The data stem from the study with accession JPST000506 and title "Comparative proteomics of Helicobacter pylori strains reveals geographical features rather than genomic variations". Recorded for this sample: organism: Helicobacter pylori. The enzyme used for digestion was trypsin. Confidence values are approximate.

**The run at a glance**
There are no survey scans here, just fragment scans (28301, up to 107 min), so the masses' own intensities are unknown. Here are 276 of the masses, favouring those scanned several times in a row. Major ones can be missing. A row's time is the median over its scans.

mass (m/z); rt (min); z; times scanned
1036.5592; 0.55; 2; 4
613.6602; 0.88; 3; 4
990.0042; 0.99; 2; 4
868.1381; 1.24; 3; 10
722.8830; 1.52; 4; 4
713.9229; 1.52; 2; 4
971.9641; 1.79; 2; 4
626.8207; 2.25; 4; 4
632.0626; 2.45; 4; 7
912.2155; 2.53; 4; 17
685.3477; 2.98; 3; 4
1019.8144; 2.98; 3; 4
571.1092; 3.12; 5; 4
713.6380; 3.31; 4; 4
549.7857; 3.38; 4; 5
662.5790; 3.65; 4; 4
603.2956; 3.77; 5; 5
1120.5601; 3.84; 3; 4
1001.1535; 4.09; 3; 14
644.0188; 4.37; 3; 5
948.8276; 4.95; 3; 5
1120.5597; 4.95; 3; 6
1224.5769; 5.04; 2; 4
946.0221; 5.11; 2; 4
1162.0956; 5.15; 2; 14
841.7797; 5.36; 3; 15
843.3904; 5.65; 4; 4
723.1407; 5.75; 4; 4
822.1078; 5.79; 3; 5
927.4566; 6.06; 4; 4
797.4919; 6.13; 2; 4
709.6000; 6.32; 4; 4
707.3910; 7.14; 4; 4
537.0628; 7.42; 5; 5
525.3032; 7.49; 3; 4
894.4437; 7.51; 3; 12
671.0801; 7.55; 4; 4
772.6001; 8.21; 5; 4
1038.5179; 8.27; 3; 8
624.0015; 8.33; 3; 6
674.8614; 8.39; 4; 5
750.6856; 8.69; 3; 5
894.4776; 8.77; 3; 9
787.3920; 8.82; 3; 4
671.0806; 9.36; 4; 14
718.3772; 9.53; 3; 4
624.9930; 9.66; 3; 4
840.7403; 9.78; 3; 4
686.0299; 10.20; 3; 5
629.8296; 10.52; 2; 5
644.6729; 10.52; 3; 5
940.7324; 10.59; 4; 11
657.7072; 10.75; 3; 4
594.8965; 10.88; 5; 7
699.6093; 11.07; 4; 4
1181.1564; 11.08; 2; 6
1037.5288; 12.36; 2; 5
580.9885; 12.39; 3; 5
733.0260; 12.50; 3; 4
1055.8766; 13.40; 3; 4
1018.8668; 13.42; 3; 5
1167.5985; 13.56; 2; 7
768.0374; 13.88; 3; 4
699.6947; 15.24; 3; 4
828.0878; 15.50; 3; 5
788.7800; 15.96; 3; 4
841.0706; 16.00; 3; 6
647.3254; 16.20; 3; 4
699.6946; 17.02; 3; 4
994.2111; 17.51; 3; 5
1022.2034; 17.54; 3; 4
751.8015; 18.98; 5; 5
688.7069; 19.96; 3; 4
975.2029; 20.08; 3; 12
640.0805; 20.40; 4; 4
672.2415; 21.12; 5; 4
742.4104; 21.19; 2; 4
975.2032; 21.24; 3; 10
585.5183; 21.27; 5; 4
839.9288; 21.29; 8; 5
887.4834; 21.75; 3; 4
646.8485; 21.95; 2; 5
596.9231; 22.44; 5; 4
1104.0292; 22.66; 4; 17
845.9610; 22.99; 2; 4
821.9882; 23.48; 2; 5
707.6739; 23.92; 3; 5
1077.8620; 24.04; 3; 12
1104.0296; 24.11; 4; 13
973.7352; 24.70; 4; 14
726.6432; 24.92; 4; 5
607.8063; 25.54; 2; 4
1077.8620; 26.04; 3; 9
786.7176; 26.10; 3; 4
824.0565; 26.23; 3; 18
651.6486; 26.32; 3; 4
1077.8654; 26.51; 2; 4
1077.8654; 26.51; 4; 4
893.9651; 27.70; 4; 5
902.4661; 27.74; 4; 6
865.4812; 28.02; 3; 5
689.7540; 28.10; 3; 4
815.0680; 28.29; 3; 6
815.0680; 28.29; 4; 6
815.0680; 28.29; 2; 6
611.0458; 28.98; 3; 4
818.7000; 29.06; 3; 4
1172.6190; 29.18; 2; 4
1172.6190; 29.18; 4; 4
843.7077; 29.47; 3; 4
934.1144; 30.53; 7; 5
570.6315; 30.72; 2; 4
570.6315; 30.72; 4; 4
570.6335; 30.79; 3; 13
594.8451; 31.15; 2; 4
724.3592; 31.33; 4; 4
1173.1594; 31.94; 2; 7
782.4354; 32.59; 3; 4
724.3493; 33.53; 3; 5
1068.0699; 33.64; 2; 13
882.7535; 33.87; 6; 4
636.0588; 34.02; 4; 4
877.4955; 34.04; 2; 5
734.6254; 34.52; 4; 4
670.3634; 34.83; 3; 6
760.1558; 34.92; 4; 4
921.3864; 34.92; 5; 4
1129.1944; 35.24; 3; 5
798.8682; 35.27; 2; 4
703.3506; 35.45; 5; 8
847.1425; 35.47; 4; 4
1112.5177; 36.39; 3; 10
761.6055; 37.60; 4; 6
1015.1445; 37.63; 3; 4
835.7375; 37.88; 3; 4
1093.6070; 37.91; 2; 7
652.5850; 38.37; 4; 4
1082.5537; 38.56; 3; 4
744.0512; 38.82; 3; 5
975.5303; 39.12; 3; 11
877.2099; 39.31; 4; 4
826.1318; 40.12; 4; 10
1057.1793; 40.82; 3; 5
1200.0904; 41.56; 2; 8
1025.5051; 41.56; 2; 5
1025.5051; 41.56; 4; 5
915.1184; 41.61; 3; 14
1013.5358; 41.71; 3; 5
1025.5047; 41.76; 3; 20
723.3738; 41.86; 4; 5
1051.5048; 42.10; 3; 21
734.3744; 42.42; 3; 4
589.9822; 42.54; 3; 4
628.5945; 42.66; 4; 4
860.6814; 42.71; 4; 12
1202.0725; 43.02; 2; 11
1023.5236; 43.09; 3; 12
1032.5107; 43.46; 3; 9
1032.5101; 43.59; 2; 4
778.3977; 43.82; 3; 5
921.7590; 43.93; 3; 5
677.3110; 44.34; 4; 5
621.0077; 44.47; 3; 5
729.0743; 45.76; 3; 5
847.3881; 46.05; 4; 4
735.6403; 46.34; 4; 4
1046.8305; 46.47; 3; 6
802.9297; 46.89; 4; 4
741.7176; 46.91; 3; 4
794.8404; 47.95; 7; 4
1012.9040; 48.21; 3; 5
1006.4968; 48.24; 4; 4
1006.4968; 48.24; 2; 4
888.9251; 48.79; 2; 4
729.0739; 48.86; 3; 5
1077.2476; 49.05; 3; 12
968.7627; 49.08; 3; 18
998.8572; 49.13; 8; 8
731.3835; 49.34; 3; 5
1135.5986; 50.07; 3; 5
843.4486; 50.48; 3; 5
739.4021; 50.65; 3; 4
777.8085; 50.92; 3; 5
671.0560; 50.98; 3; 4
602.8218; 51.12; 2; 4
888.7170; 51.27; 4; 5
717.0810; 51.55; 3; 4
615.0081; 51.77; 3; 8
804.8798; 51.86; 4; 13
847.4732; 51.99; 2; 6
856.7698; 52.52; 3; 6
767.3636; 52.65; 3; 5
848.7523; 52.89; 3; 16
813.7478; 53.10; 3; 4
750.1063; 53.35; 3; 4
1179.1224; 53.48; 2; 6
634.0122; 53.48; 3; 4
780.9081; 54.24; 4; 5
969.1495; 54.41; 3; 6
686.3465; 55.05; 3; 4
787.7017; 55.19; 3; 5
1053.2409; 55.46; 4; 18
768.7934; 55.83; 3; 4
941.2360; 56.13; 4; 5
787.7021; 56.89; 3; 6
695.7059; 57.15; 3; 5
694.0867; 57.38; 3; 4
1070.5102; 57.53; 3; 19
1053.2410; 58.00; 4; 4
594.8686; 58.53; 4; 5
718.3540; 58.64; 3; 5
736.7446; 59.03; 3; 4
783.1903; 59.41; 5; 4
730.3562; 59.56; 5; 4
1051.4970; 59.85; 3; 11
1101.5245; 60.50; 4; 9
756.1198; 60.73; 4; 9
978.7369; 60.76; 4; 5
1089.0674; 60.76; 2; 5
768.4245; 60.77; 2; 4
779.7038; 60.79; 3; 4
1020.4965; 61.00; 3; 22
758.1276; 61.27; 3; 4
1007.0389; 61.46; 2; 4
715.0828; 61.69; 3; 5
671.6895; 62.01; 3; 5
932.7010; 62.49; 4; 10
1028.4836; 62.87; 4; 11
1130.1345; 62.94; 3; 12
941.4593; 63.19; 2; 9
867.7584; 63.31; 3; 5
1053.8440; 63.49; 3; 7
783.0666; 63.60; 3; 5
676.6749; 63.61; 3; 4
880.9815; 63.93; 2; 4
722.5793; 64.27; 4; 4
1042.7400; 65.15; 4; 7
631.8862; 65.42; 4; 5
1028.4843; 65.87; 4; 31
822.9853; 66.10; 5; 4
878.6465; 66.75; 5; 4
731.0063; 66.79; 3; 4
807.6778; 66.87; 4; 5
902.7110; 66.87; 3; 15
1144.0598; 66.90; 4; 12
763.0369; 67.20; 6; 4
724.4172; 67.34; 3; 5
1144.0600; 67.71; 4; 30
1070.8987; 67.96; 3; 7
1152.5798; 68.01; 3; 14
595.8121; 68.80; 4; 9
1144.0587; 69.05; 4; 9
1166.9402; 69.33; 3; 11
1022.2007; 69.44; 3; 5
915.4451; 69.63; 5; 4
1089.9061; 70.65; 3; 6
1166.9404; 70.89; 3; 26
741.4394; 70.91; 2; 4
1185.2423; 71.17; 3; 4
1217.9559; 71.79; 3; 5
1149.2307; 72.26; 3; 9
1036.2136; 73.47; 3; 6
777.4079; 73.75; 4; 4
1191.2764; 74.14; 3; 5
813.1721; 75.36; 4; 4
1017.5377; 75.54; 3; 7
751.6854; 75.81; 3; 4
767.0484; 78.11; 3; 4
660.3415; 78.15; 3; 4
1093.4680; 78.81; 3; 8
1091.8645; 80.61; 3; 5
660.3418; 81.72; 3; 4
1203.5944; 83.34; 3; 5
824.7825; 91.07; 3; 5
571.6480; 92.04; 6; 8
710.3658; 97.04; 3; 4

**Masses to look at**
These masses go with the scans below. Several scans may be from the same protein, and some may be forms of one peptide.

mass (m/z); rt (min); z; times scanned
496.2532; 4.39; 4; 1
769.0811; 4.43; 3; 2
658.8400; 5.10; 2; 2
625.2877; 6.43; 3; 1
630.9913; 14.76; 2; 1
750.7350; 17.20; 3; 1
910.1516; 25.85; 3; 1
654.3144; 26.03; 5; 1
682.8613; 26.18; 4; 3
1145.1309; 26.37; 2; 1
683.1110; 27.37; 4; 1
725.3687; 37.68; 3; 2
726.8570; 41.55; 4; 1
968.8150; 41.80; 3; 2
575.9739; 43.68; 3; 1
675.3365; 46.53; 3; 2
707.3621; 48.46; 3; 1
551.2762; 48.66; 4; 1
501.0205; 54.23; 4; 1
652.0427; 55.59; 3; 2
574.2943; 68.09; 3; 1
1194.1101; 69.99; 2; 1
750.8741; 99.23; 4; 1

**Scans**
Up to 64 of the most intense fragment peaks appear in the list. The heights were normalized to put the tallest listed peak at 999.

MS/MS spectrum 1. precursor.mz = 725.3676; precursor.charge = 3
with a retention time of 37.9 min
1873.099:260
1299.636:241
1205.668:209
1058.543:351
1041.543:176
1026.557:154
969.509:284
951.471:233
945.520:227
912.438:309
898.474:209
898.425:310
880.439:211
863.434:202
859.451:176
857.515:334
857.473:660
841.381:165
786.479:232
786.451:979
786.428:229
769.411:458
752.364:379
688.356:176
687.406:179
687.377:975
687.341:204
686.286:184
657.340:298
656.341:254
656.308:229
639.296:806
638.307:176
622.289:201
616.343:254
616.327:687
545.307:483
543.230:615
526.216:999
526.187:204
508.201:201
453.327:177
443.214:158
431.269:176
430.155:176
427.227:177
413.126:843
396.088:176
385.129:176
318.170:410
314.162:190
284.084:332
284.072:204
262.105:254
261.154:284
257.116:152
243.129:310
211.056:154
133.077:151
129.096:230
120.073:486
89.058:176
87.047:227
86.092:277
Peaks accounted for:
y2	261.154
y4	431.269
y5	545.307
y6	616.343
y7	687.377
y8	786.451
y9	857.473
y11	1058.543
b3	430.155
b4	543.230
b6	769.411
y11-NH3	1041.543
b2-NH3	284.084
b3-NH3	413.126
b4-NH3	526.216
b5-H2O	638.307
b5-NH3	639.296
b7-H2O	880.439
b8-H2O	951.471
b11-H2O	1299.636
Best hit: [Carbamidomethyl]-QDELLLEAFNSAVAANIGNK
Certainty: outside chance, 30%
Other possibilities: QD[Carbamidomethyl]ELLLEAFNSAVAANIGNK (outside chance, 30%); QDE[Carbamidomethyl]LLLEAFNSAVAANIGNK (outside chance, 5%)

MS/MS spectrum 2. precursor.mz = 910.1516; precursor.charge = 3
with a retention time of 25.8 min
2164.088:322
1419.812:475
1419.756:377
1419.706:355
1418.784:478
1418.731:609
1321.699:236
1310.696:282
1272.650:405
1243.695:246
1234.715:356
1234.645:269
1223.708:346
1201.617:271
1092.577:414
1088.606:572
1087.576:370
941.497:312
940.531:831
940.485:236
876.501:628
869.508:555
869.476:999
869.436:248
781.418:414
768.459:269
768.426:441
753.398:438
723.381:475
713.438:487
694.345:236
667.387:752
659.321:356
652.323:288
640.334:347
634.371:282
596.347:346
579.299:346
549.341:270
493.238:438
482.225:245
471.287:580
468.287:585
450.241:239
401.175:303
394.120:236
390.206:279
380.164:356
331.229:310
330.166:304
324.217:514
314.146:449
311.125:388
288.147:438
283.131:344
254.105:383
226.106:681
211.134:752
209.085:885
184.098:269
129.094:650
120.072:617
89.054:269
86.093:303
Peaks accounted for:
y3	331.229
y4	468.287
y5	596.347
y6	667.387
y7	768.426
y8	869.476
y9	940.531
y10	1087.576
y11	1234.645
y12	1321.699
y13	1418.731
y14++	753.398
b6	713.438
b7	876.501
b11	1310.696
b5-NH3	549.341
b9-H2O	1092.577
AQHL internal	450.241
PLIFYF internal	781.418
L/I immonium	86.093
Best hit: NKPLIFYFSISPSFFATTAQHLAK
Certainty: secure, 99%

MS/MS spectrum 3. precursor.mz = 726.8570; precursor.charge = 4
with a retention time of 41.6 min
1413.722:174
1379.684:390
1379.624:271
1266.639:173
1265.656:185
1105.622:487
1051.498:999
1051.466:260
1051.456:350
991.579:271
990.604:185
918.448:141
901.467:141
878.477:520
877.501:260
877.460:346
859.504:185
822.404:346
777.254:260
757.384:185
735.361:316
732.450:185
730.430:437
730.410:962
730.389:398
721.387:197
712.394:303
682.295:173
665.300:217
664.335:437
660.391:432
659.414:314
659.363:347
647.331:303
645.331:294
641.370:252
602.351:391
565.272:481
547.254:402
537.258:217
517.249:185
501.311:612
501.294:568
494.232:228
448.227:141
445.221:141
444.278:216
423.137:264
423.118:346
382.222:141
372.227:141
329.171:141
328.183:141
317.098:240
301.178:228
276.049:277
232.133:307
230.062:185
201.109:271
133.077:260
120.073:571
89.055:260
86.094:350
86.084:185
Peaks accounted for:
y5	501.311
y6	602.351
y8	730.430
y9	877.501
y11	1105.622
b4	494.232
b5	565.272
b6	664.335
b7	735.361
b8	822.404
b10	1051.466
b14	1379.624
y7-H2O	641.370
y8-H2O	712.394
y27-NH3++	1379.684
b5-H2O	547.254
b9-H2O	918.448
b10-H2O++	517.249
L/I immonium	86.094
Best hit: ENIHAVASNDLSGAIFC[Carbamidomethyl]DLFAGTGIVGR
Certainty: probable, 90%

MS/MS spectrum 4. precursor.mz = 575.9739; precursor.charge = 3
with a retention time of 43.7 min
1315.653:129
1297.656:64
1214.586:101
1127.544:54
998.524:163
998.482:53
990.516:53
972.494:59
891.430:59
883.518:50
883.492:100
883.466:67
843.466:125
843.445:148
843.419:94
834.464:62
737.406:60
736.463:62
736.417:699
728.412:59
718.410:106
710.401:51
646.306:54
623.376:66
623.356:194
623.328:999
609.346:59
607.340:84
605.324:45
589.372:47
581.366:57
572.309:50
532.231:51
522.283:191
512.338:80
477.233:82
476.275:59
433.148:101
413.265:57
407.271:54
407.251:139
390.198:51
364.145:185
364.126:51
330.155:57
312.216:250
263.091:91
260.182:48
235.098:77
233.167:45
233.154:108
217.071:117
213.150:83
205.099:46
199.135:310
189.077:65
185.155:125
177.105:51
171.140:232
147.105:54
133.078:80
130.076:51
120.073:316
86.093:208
Peaks accounted for:
y3	407.271
y4	522.283
y5	623.328
y6	736.417
y7	883.492
y8	998.524
y9	1127.544
y10	1214.586
y11	1315.653
b5	512.338
b7	728.412
b8	843.445
b9	990.516
y5-H2O	605.324
y6-H2O	718.410
y11-H2O	1297.656
b6-H2O	581.366
b7-H2O	710.401
b9-H2O	972.494
TDF internal	364.145
DFLT internal	477.233
Best hit: VVLVTSEDFLTDFLK
Certainty: secure, 99%

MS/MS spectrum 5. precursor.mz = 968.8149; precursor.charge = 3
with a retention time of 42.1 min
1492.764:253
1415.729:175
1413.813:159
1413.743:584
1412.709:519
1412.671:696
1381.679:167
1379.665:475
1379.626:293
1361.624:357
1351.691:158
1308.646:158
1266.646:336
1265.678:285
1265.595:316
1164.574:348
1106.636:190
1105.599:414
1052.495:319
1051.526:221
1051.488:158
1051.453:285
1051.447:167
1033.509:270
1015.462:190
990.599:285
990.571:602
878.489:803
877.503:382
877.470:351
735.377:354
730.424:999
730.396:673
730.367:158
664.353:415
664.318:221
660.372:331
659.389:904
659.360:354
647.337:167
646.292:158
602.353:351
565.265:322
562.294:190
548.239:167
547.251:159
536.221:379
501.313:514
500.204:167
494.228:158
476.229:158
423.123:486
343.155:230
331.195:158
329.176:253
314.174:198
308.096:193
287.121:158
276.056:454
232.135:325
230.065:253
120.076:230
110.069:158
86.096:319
The same neutral mass as scan 3, in a different charge state. Recurring here: scan 3's b5, b7, b10, y5, y6, y8, y9 and y11.
Peaks accounted for:
y5	501.313
y6	602.353
y7	659.389
y8	730.424
y9	877.503
y10	990.571
y11	1105.599
y13	1412.709
b4	494.228
b5	565.265
b6	664.353
b7	735.377
b10	1051.488
b11	1164.574
b13	1308.646
b14	1379.665
b15	1492.764
y20-NH3++	1033.509
b4-H2O	476.229
b5-NH3	548.239
b13-NH3++	646.292
b14-H2O	1361.624
a3	329.176
IFC[Carbamidomethyl]D internal	536.221
L/I immonium	86.096
H immonium	110.069
Best hit: ENIHAVASNDLSGAIFC[Carbamidomethyl]DLFAGTGIVGR
Certainty: secure, 99%

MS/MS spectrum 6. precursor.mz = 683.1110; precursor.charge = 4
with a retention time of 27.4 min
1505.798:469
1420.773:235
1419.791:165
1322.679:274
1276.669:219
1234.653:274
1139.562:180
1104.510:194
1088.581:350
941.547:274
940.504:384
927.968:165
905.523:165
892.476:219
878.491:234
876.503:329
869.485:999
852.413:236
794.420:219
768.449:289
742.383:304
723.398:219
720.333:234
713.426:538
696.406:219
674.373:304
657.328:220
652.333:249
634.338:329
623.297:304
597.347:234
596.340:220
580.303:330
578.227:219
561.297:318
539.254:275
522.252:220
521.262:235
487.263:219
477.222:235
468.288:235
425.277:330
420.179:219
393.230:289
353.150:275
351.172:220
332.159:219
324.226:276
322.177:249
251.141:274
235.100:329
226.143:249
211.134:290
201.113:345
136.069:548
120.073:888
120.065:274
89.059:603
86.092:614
Peaks accounted for:
y4	468.288
y5	596.340
y7	768.449
y8	869.485
y9	940.504
y11	1234.653
y14	1505.798
b6	713.426
b7	876.503
y12-H2O++	652.333
b6-NH3	696.406
PLI internal	324.226
PSF internal	332.159
y5 isotope	597.347
Best hit: NKPLIFYFSISPSFFATTAQHLAK isolated at M+1
Certainty: favoured, 75%
Other possibilities: DKPLIFYFSISPSFFATTAQHLAK (outside chance, 10%)

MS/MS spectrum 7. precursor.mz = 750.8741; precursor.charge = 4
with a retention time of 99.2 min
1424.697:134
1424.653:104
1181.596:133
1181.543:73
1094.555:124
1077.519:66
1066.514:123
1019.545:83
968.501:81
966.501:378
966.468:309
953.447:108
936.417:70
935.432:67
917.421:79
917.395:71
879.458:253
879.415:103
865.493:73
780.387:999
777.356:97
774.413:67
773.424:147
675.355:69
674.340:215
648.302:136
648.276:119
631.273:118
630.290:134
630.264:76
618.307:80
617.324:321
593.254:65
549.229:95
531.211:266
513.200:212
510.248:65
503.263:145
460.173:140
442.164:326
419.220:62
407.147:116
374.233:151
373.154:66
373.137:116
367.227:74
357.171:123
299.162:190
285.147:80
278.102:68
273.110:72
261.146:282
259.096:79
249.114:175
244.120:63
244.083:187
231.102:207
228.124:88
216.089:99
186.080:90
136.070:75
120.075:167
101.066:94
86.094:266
Peaks accounted for:
y3	374.233
y5	617.324
y6	780.387
y7	879.458
y8	966.501
y9	1094.555
y10	1181.596
y12	1424.653
b5	549.229
b6	648.302
b9	953.447
b10	1066.514
y9-NH3	1077.519
b3-H2O	373.154
b5-H2O	531.211
b6-H2O	630.290
b6-NH3	631.273
b7-H2O	777.356
b9-H2O	935.432
b9-NH3	936.417
L/I immonium	86.094
Best hit: EFNSAVFTGLVQGIIDQSQSVYNELNK
Certainty: probable, 90%

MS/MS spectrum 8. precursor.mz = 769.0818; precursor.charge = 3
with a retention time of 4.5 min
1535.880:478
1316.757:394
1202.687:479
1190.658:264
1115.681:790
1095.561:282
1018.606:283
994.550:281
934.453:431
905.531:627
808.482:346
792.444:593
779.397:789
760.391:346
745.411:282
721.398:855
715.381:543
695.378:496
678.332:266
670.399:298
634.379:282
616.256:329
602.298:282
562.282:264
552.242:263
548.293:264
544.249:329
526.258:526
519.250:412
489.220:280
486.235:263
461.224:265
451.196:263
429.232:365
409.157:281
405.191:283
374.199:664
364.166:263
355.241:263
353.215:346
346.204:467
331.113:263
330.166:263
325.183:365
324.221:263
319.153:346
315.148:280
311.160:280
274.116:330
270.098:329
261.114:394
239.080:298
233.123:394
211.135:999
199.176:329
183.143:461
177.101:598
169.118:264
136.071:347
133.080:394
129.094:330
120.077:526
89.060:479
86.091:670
Peaks accounted for:
y6	634.379
y7	721.398
y8	792.444
y9	905.531
y10	1018.606
y11	1115.681
y12	1202.687
y13	1316.757
b7-CH4SO	715.381
Best hit: M[Oxidation]ILSGFNPLNSPLIASSSLSLK
Certainty: probable, 90%

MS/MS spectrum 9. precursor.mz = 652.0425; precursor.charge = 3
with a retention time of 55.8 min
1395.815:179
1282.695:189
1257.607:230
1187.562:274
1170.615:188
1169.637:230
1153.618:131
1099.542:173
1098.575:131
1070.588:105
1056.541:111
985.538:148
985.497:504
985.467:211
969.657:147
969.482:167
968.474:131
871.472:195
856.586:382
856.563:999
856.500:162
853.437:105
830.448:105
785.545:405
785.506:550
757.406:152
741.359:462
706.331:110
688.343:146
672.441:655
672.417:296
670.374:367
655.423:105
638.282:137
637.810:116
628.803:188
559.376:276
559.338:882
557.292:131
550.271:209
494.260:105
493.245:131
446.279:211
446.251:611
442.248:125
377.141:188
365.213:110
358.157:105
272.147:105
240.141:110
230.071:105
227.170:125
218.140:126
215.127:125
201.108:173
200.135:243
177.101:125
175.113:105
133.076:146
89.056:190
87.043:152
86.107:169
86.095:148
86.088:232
Peaks accounted for:
y4	446.279
y6	672.441
y8	856.563
y9	969.657
b5	557.292
b6	670.374
b7	757.406
b9	985.497
b9++	493.245
b10	1098.575
b11	1169.637
b12	1282.695
y4-NH3++	215.127
y6-NH3	655.423
b8-H2O	853.437
b9-NH3	968.474
a10	1070.588
L/I immonium	86.095
Best hit: AKLEDLSNNIAILIGTLR
Certainty: probable, 90%

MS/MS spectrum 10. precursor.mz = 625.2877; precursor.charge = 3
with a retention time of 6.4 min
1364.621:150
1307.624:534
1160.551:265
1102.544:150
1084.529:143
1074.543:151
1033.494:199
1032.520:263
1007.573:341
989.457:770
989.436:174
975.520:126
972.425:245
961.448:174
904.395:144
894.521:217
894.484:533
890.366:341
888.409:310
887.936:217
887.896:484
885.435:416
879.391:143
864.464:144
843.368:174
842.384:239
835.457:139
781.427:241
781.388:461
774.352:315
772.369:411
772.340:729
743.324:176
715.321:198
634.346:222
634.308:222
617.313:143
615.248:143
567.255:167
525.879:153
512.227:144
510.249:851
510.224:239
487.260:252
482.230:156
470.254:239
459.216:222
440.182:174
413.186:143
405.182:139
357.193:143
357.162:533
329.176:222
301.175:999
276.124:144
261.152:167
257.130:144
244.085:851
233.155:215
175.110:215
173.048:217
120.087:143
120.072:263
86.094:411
Peaks accounted for:
y4	510.249
y6	772.340
y7	885.435
y9	1160.551
y10	1307.624
y14++	887.896
b5	567.255
b7	842.384
b8	989.457
b9	1102.544
b11	1364.621
y14-NH3++	879.391
b7-NH3++	413.186
b8-NH3	972.425
b9-H2O	1084.529
a8	961.448
a9	1074.543
L/I immonium	86.094
Best hit: VN[Deamidated]NTHFQFLFDFGMR
Certainty: favoured, 70%
Other possibilities: VNN[Deamidated]THFQFLFDFGMR (outside chance, 25%)

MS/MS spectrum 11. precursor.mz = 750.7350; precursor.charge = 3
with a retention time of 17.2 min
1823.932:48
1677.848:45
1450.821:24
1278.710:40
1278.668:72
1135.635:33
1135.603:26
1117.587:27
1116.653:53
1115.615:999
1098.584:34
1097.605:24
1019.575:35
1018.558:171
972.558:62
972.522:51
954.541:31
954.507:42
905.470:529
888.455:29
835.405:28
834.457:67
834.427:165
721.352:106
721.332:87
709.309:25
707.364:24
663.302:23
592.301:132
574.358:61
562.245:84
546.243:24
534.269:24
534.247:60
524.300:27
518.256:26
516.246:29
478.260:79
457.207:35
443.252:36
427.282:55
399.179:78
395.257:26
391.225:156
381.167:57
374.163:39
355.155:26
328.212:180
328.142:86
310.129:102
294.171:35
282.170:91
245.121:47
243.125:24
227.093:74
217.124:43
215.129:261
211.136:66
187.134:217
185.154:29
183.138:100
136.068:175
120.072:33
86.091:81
Peaks accounted for:
y4	478.260
y5	592.301
y6	721.352
y7	834.427
y8	905.470
y9	1018.558
y10	1115.615
y11	1278.668
y16	1823.932
b5	574.358
b9	972.522
b10	1135.603
y8-NH3	888.455
y10-H2O	1097.605
y10-NH3	1098.584
b9-H2O	954.541
b10-H2O	1117.587
PETAY internal	562.245
Best hit: TLIVFPETAYPIALENSPFK
Certainty: secure, 99%

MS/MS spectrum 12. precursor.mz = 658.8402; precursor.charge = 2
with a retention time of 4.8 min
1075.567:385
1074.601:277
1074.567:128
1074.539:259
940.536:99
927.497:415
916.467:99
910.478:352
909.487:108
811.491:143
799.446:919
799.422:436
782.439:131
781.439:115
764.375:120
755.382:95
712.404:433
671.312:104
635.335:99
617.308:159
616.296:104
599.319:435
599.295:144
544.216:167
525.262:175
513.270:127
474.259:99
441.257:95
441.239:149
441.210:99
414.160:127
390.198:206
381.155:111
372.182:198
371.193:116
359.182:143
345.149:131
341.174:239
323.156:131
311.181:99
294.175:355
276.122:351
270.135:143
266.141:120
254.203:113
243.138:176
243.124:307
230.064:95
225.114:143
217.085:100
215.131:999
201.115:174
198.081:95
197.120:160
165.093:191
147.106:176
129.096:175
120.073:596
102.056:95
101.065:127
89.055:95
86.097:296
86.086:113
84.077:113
Peaks accounted for:
y3	441.257
y5	599.319
y6	712.404
y7	799.446
y8	927.497
y9	1074.567
b2	243.138
b3	390.198
y7-H2O	781.439
y8-H2O	909.487
y8-NH3	910.478
a1	102.056
L/I immonium	86.097
Best hit: EIFQSISAFFK
Certainty: secure, 99%

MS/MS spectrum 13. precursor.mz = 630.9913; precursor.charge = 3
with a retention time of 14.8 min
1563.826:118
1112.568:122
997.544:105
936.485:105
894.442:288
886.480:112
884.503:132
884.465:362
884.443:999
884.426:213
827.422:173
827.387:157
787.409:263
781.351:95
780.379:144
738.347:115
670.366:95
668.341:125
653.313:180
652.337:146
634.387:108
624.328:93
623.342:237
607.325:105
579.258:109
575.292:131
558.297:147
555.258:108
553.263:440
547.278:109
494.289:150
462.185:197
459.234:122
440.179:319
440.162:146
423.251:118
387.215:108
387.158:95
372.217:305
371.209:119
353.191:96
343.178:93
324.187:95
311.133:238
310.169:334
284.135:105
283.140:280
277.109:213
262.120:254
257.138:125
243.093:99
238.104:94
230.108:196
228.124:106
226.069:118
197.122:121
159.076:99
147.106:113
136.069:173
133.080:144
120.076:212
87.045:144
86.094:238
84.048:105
Peaks accounted for:
y2	310.169
y3	423.251
y4	494.289
y5	623.342
y7	827.422
y8	884.443
y9	997.544
b2	311.133
b3	440.179
b4	553.263
b5	652.337
b6	780.379
b7	894.442
y10-H2O++	547.278
y14-NH3	1563.826
a2	283.140
L/I immonium	86.094
Best hit: YFELVQNLGGFEALYK
Certainty: secure, 99%

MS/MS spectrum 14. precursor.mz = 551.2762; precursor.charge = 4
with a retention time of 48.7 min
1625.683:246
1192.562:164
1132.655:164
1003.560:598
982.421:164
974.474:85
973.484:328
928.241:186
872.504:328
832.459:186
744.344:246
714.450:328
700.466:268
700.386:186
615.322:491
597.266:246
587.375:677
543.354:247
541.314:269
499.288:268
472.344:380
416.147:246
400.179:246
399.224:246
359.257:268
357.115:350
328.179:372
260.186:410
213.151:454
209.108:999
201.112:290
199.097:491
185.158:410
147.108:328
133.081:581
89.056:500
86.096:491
Peaks accounted for:
y4	472.344
y5	587.375
y6	700.466
y8	872.504
y9	1003.560
y11++	615.322
b8	973.484
GLDL internal	399.224
L/I immonium	86.096
Best hit: VLITDWNMPEMN[Deamidated]GLDLVIK
Certainty: favoured, 80%

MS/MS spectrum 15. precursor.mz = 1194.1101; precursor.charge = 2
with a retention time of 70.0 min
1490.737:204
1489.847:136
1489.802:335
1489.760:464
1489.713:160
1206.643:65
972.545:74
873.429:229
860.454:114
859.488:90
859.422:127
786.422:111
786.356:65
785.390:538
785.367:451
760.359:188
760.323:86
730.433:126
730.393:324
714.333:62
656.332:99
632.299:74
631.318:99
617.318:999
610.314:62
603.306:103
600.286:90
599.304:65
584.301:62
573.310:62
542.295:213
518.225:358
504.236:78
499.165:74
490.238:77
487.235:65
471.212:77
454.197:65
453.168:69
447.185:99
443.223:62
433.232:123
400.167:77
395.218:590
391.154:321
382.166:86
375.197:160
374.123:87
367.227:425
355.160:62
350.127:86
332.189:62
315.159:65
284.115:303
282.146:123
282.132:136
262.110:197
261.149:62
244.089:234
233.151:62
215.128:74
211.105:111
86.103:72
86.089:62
Peaks accounted for:
y3	332.189
y4	433.232
y6	617.318
y9	972.545
y11	1206.643
y14	1489.760
b2	211.105
b3	282.146
b5	542.295
b6	656.332
b7	785.390
y6-H2O	599.304
PADY internal	447.185
PADYA internal	518.225
Best hit: LN[Ammonia-loss]AIFNEIPADYAIELPSTNAK
Certainty: favoured, 70%

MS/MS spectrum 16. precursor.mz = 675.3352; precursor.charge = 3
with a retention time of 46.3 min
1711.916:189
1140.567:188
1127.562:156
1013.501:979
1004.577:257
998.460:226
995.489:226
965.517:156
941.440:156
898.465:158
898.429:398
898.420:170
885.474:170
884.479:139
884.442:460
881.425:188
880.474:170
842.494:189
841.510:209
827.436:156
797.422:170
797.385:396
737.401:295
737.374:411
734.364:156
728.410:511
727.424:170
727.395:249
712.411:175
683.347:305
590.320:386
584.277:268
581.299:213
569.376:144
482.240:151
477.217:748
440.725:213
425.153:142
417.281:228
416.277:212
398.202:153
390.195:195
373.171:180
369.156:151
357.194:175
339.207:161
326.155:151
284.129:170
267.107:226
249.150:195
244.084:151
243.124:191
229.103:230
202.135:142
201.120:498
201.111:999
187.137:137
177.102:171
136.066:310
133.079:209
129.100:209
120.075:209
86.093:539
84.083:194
Peaks accounted for:
y3	390.195
y4	477.217
y5	590.320
y6	737.374
y7	884.442
y8	1013.501
b5	584.277
b6	683.347
b7	797.385
b8	898.429
b10	1140.567
y1-H2O	129.100
y3-NH3	373.171
y8-H2O	995.489
b5-NH3++	284.129
b8-NH3	881.425
L/I immonium	86.093
Best hit: IHFN[Deamidated]AVNTLEFFLSQDK
Certainty: probable, 90%

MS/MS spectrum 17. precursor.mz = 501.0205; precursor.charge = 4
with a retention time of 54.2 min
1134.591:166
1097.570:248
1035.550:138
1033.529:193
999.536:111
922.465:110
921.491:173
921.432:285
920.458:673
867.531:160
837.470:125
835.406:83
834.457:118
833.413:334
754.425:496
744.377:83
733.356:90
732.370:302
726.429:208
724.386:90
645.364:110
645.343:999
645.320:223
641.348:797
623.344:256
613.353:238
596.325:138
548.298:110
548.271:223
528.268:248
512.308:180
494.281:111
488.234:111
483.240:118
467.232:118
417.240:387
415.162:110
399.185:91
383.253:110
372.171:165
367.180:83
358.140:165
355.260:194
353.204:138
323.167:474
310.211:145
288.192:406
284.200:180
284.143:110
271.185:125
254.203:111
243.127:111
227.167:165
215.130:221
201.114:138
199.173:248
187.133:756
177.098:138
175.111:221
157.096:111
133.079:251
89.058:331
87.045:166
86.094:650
Peaks accounted for:
y3	417.240
y5	645.343
y5++	323.167
y6	732.370
y7	833.413
y8	920.458
y9	1033.529
y10	1134.591
b3	284.200
b5	512.308
b6	641.348
b7	754.425
b8	867.531
b6-H2O	623.344
a6	613.353
GV internal	157.096
PME internal	358.140
L/I immonium	86.094
Best hit: ILGVEEIITLSTSPMELR
Certainty: secure, 99%

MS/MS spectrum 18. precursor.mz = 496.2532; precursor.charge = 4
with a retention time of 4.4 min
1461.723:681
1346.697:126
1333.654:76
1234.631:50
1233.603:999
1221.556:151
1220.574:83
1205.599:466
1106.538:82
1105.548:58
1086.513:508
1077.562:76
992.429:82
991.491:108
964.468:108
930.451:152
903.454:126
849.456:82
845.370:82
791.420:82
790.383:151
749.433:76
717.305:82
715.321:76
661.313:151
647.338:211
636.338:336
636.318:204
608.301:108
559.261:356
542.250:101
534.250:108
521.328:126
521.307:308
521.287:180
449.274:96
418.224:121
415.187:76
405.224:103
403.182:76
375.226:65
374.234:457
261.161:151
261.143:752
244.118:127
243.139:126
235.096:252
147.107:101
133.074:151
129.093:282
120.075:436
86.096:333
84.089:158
Peaks accounted for:
y3	374.234
y4	521.307
y4++	261.161
y5	636.338
y6	749.433
b5	559.261
b10	1233.603
b11	1346.697
b12	1461.723
y10-NH3++	647.338
b5-NH3	542.250
b10-H2O++	608.301
L/I immonium	86.096
Best hit: KLDSDLEREFLDFINK
Certainty: probable, 90%

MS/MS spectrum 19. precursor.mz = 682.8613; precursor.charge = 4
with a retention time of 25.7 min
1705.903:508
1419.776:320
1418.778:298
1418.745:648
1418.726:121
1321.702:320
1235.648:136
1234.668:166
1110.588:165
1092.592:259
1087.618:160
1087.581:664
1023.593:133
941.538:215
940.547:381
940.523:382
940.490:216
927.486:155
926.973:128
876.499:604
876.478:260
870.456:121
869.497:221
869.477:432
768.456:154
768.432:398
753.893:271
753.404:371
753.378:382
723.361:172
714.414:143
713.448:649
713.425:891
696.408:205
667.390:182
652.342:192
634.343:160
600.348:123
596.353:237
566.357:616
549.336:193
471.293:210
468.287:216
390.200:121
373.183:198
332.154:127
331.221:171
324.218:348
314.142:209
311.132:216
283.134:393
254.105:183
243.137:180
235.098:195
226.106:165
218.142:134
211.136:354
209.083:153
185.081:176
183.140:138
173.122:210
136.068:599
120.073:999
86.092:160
Same neutral mass as scan 2, at another charge and at about the same time. Recurring here: that scan's y6, y7, y8, y9, y10, y11, y12 and y13.
Peaks accounted for:
y4	468.287
y5	596.353
y6	667.390
y7	768.432
y8	869.477
y9	940.523
y10	1087.581
y11	1234.668
y12	1321.702
y13	1418.745
y14++	753.378
y16	1705.903
y17++	926.973
b5	566.357
b6	713.425
b7	876.499
b9	1110.588
y12-H2O++	652.342
b4-H2O++	218.142
b5-NH3	549.336
b6-NH3	696.408
b9-H2O	1092.592
PLIF internal	471.293
Best hit: NKPLIFYFSISPSFFATTAQHLAK
Certainty: secure, 99%

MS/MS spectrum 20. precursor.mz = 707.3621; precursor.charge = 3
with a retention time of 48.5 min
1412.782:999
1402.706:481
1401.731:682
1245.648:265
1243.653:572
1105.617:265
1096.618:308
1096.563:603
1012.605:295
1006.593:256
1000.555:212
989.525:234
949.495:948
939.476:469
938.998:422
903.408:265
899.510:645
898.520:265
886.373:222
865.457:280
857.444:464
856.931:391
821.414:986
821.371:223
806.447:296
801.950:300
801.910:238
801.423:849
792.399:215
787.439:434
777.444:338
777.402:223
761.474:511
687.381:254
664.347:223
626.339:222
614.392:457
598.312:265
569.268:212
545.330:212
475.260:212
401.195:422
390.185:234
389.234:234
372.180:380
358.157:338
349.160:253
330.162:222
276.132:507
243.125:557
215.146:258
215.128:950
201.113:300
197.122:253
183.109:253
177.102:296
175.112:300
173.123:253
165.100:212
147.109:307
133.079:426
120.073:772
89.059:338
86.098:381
Peaks accounted for:
y6	821.414
y7	949.495
y7++	475.260
y8	1096.563
y9	1243.653
y11	1401.731
y13++	801.423
y14++	865.457
y15++	938.998
y13-H2O++	792.399
y14-NH3++	856.931
L/I immonium	86.098
Best hit: EIFQSISAFFKEEQIFR isolated at M+1
Certainty: secure, 98%

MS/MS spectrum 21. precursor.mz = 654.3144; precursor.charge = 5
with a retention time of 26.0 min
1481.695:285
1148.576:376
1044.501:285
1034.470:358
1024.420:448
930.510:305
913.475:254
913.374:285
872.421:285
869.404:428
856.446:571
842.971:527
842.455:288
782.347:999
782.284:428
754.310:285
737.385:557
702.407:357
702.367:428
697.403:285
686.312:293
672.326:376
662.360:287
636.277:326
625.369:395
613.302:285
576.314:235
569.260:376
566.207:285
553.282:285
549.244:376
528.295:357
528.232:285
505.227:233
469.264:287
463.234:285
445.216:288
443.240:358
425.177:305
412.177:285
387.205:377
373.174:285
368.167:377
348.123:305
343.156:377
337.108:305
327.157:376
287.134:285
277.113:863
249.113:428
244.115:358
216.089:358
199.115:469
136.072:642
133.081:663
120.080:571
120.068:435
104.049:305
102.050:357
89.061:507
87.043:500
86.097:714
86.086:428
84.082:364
Peaks accounted for:
y6	702.407
y8	930.510
y12++	737.385
y14++	842.455
b8	1024.420
b9++	569.260
y8-NH3	913.475
y25-H2O++	1481.695
K-NH3 immonium	84.082
L/I immonium	86.097
F immonium	120.080
Best hit: MRDYSELEIFEGNPLDKWNDIIFHASK
Certainty: uncertain, 60%

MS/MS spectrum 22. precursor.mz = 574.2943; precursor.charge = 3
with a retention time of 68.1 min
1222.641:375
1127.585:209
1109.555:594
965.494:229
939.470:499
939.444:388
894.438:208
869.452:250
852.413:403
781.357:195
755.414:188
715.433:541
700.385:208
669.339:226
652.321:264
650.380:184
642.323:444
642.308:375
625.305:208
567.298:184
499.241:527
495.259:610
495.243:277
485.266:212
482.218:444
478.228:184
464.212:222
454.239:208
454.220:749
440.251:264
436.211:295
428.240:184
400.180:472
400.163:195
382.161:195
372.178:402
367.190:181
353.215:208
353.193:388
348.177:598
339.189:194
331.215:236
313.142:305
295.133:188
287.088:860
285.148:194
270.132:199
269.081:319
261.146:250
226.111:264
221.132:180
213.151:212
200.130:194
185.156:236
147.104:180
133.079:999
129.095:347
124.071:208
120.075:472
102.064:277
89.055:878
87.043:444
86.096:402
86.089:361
Peaks accounted for:
y4	495.259
y5	642.323
y6	755.414
y7	852.413
y8	939.470
y10	1109.555
y11	1222.641
b4	400.180
y4-NH3	478.228
y5-NH3	625.305
b5-NH3	482.218
b7-NH3	652.321
L/I immonium	86.096
Best hit: DGNLVIGLSN[Ammonia-loss]IFFSNK
Certainty: favoured, 70%

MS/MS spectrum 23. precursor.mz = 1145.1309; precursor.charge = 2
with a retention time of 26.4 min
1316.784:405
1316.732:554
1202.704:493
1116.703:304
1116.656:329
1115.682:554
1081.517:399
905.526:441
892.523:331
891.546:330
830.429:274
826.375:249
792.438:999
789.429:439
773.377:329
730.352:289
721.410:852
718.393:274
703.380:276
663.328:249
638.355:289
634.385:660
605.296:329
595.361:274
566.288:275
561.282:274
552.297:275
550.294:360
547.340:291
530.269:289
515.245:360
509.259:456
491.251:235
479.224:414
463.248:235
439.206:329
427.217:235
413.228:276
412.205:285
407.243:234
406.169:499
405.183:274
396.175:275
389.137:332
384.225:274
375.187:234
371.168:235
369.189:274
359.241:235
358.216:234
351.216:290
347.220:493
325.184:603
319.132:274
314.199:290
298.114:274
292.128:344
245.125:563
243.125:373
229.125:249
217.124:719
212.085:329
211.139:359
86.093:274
Compared with scan 8, this peptide measures about 15.98 Da lighter. The peaks in common include that scan's y6, y7, y8, y9, y11, y12 and y13.
Peaks accounted for:
y5	547.340
y6	634.385
y7	721.410
y8	792.438
y9	905.526
y11	1115.682
y12	1202.704
y13	1316.732
b3	358.216
SGF internal	292.128
SSSL internal	375.187
SGFN internal	406.169
Best hit: MILSGFNPLNSPLIASSSLSLK
Certainty: probable, 90%

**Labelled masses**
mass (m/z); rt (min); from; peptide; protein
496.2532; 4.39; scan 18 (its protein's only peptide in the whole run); KLDSDLEREFLDFINK; DEAD/DEAH box helicase (A0A7Z6YBL3) (rests on one peptide)
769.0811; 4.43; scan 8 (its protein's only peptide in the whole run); M[Oxidation]ILSGFNPLNSPLIASSSLSLK; NADH-ubiquinone oxidoreductase subunit F (A0AAD1DA93) (rests on one peptide)
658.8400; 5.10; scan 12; EIFQSISAFFK; zwf
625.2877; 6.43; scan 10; VN[Deamidated]NTHFQFLFDFGMR (site uncertain); alpA
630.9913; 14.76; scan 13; YFELVQNLGGFEALYK; Alanine--glyoxylate aminotransferase family protein (A0AAE7TSC4)
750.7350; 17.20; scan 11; TLIVFPETAYPIALENSPFK; Apolipoprotein N-acyltransferase (A0A496HAC1)
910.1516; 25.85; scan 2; NKPLIFYFSISPSFFATTAQHLAK; a variant or close relative of zwf
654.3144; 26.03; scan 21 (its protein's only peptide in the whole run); MRDYSELEIFEGNPLDKWNDIIFHASK (uncertain); DUF2018 family protein (A0ABD7CBT0), if the peptide is right (rests on one peptide)
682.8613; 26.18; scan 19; NKPLIFYFSISPSFFATTAQHLAK; a variant or close relative of zwf
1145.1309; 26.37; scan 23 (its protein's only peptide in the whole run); MILSGFNPLNSPLIASSSLSLK; NADH-ubiquinone oxidoreductase subunit F (A0AAD1DA93) (rests on one peptide)
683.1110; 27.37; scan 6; NKPLIFYFSISPSFFATTAQHLAK isolated at M+1 (uncertain); a variant or close relative of zwf, if the peptide is right
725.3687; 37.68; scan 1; [Carbamidomethyl]-QDELLLEAFNSAVAANIGNK (only a guess); alpA, if the peptide is right
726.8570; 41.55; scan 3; ENIHAVASNDLSGAIFC[Carbamidomethyl]DLFAGTGIVGR; site-specific DNA-methyltransferase (adenine-specific) (A0A7K1P049)
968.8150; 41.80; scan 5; ENIHAVASNDLSGAIFC[Carbamidomethyl]DLFAGTGIVGR; site-specific DNA-methyltransferase (adenine-specific) (A0A7K1P049)
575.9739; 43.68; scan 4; VVLVTSEDFLTDFLK; dnaA
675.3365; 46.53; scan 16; IHFN[Deamidated]AVNTLEFFLSQDK; zwf
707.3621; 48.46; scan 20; EIFQSISAFFKEEQIFR isolated at M+1; zwf
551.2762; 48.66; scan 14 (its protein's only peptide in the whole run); VLITDWNMPEMN[Deamidated]GLDLVIK (uncertain); Response regulator (A0A0J8HCK5), if the peptide is right (rests on one peptide)
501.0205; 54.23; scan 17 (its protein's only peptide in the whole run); ILGVEEIITLSTSPMELR; ureF (rests on one peptide)
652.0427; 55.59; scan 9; AKLEDLSNNIAILIGTLR; a variant or close relative of Apolipoprotein N-acyltransferase (A0A496HAC1)
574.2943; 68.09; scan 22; DGNLVIGLSN[Ammonia-loss]IFFSNK (uncertain); a variant or close relative of DsbA family protein (A0A0L0PMH8), if the peptide is right
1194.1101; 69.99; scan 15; LN[Ammonia-loss]AIFNEIPADYAIELPSTNAK (uncertain); a variant or close relative of DsbA family protein (A0A0L0PMH8), if the peptide is right
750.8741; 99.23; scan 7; EFNSAVFTGLVQGIIDQSQSVYNELNK; alpA

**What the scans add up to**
- Scans 2, 12, 16, 19 and 20: 4 peptides of Glucose-6-phosphate 1-dehydrogenase (zwf, Q9ZKB2) or of its close relatives. Scan 6 may belong here too.
- Scans 7 and 10: 2 peptides of Adhesin (alpA, A0PAR8). These scans cover residues 252-278 and 448-462 of its 517 residues. Scan 1 may belong here too.
- Scans 9 and 11: 2 peptides of Apolipoprotein N-acyltransferase (DD751_01405, A0A496HAC1) or of its close relatives.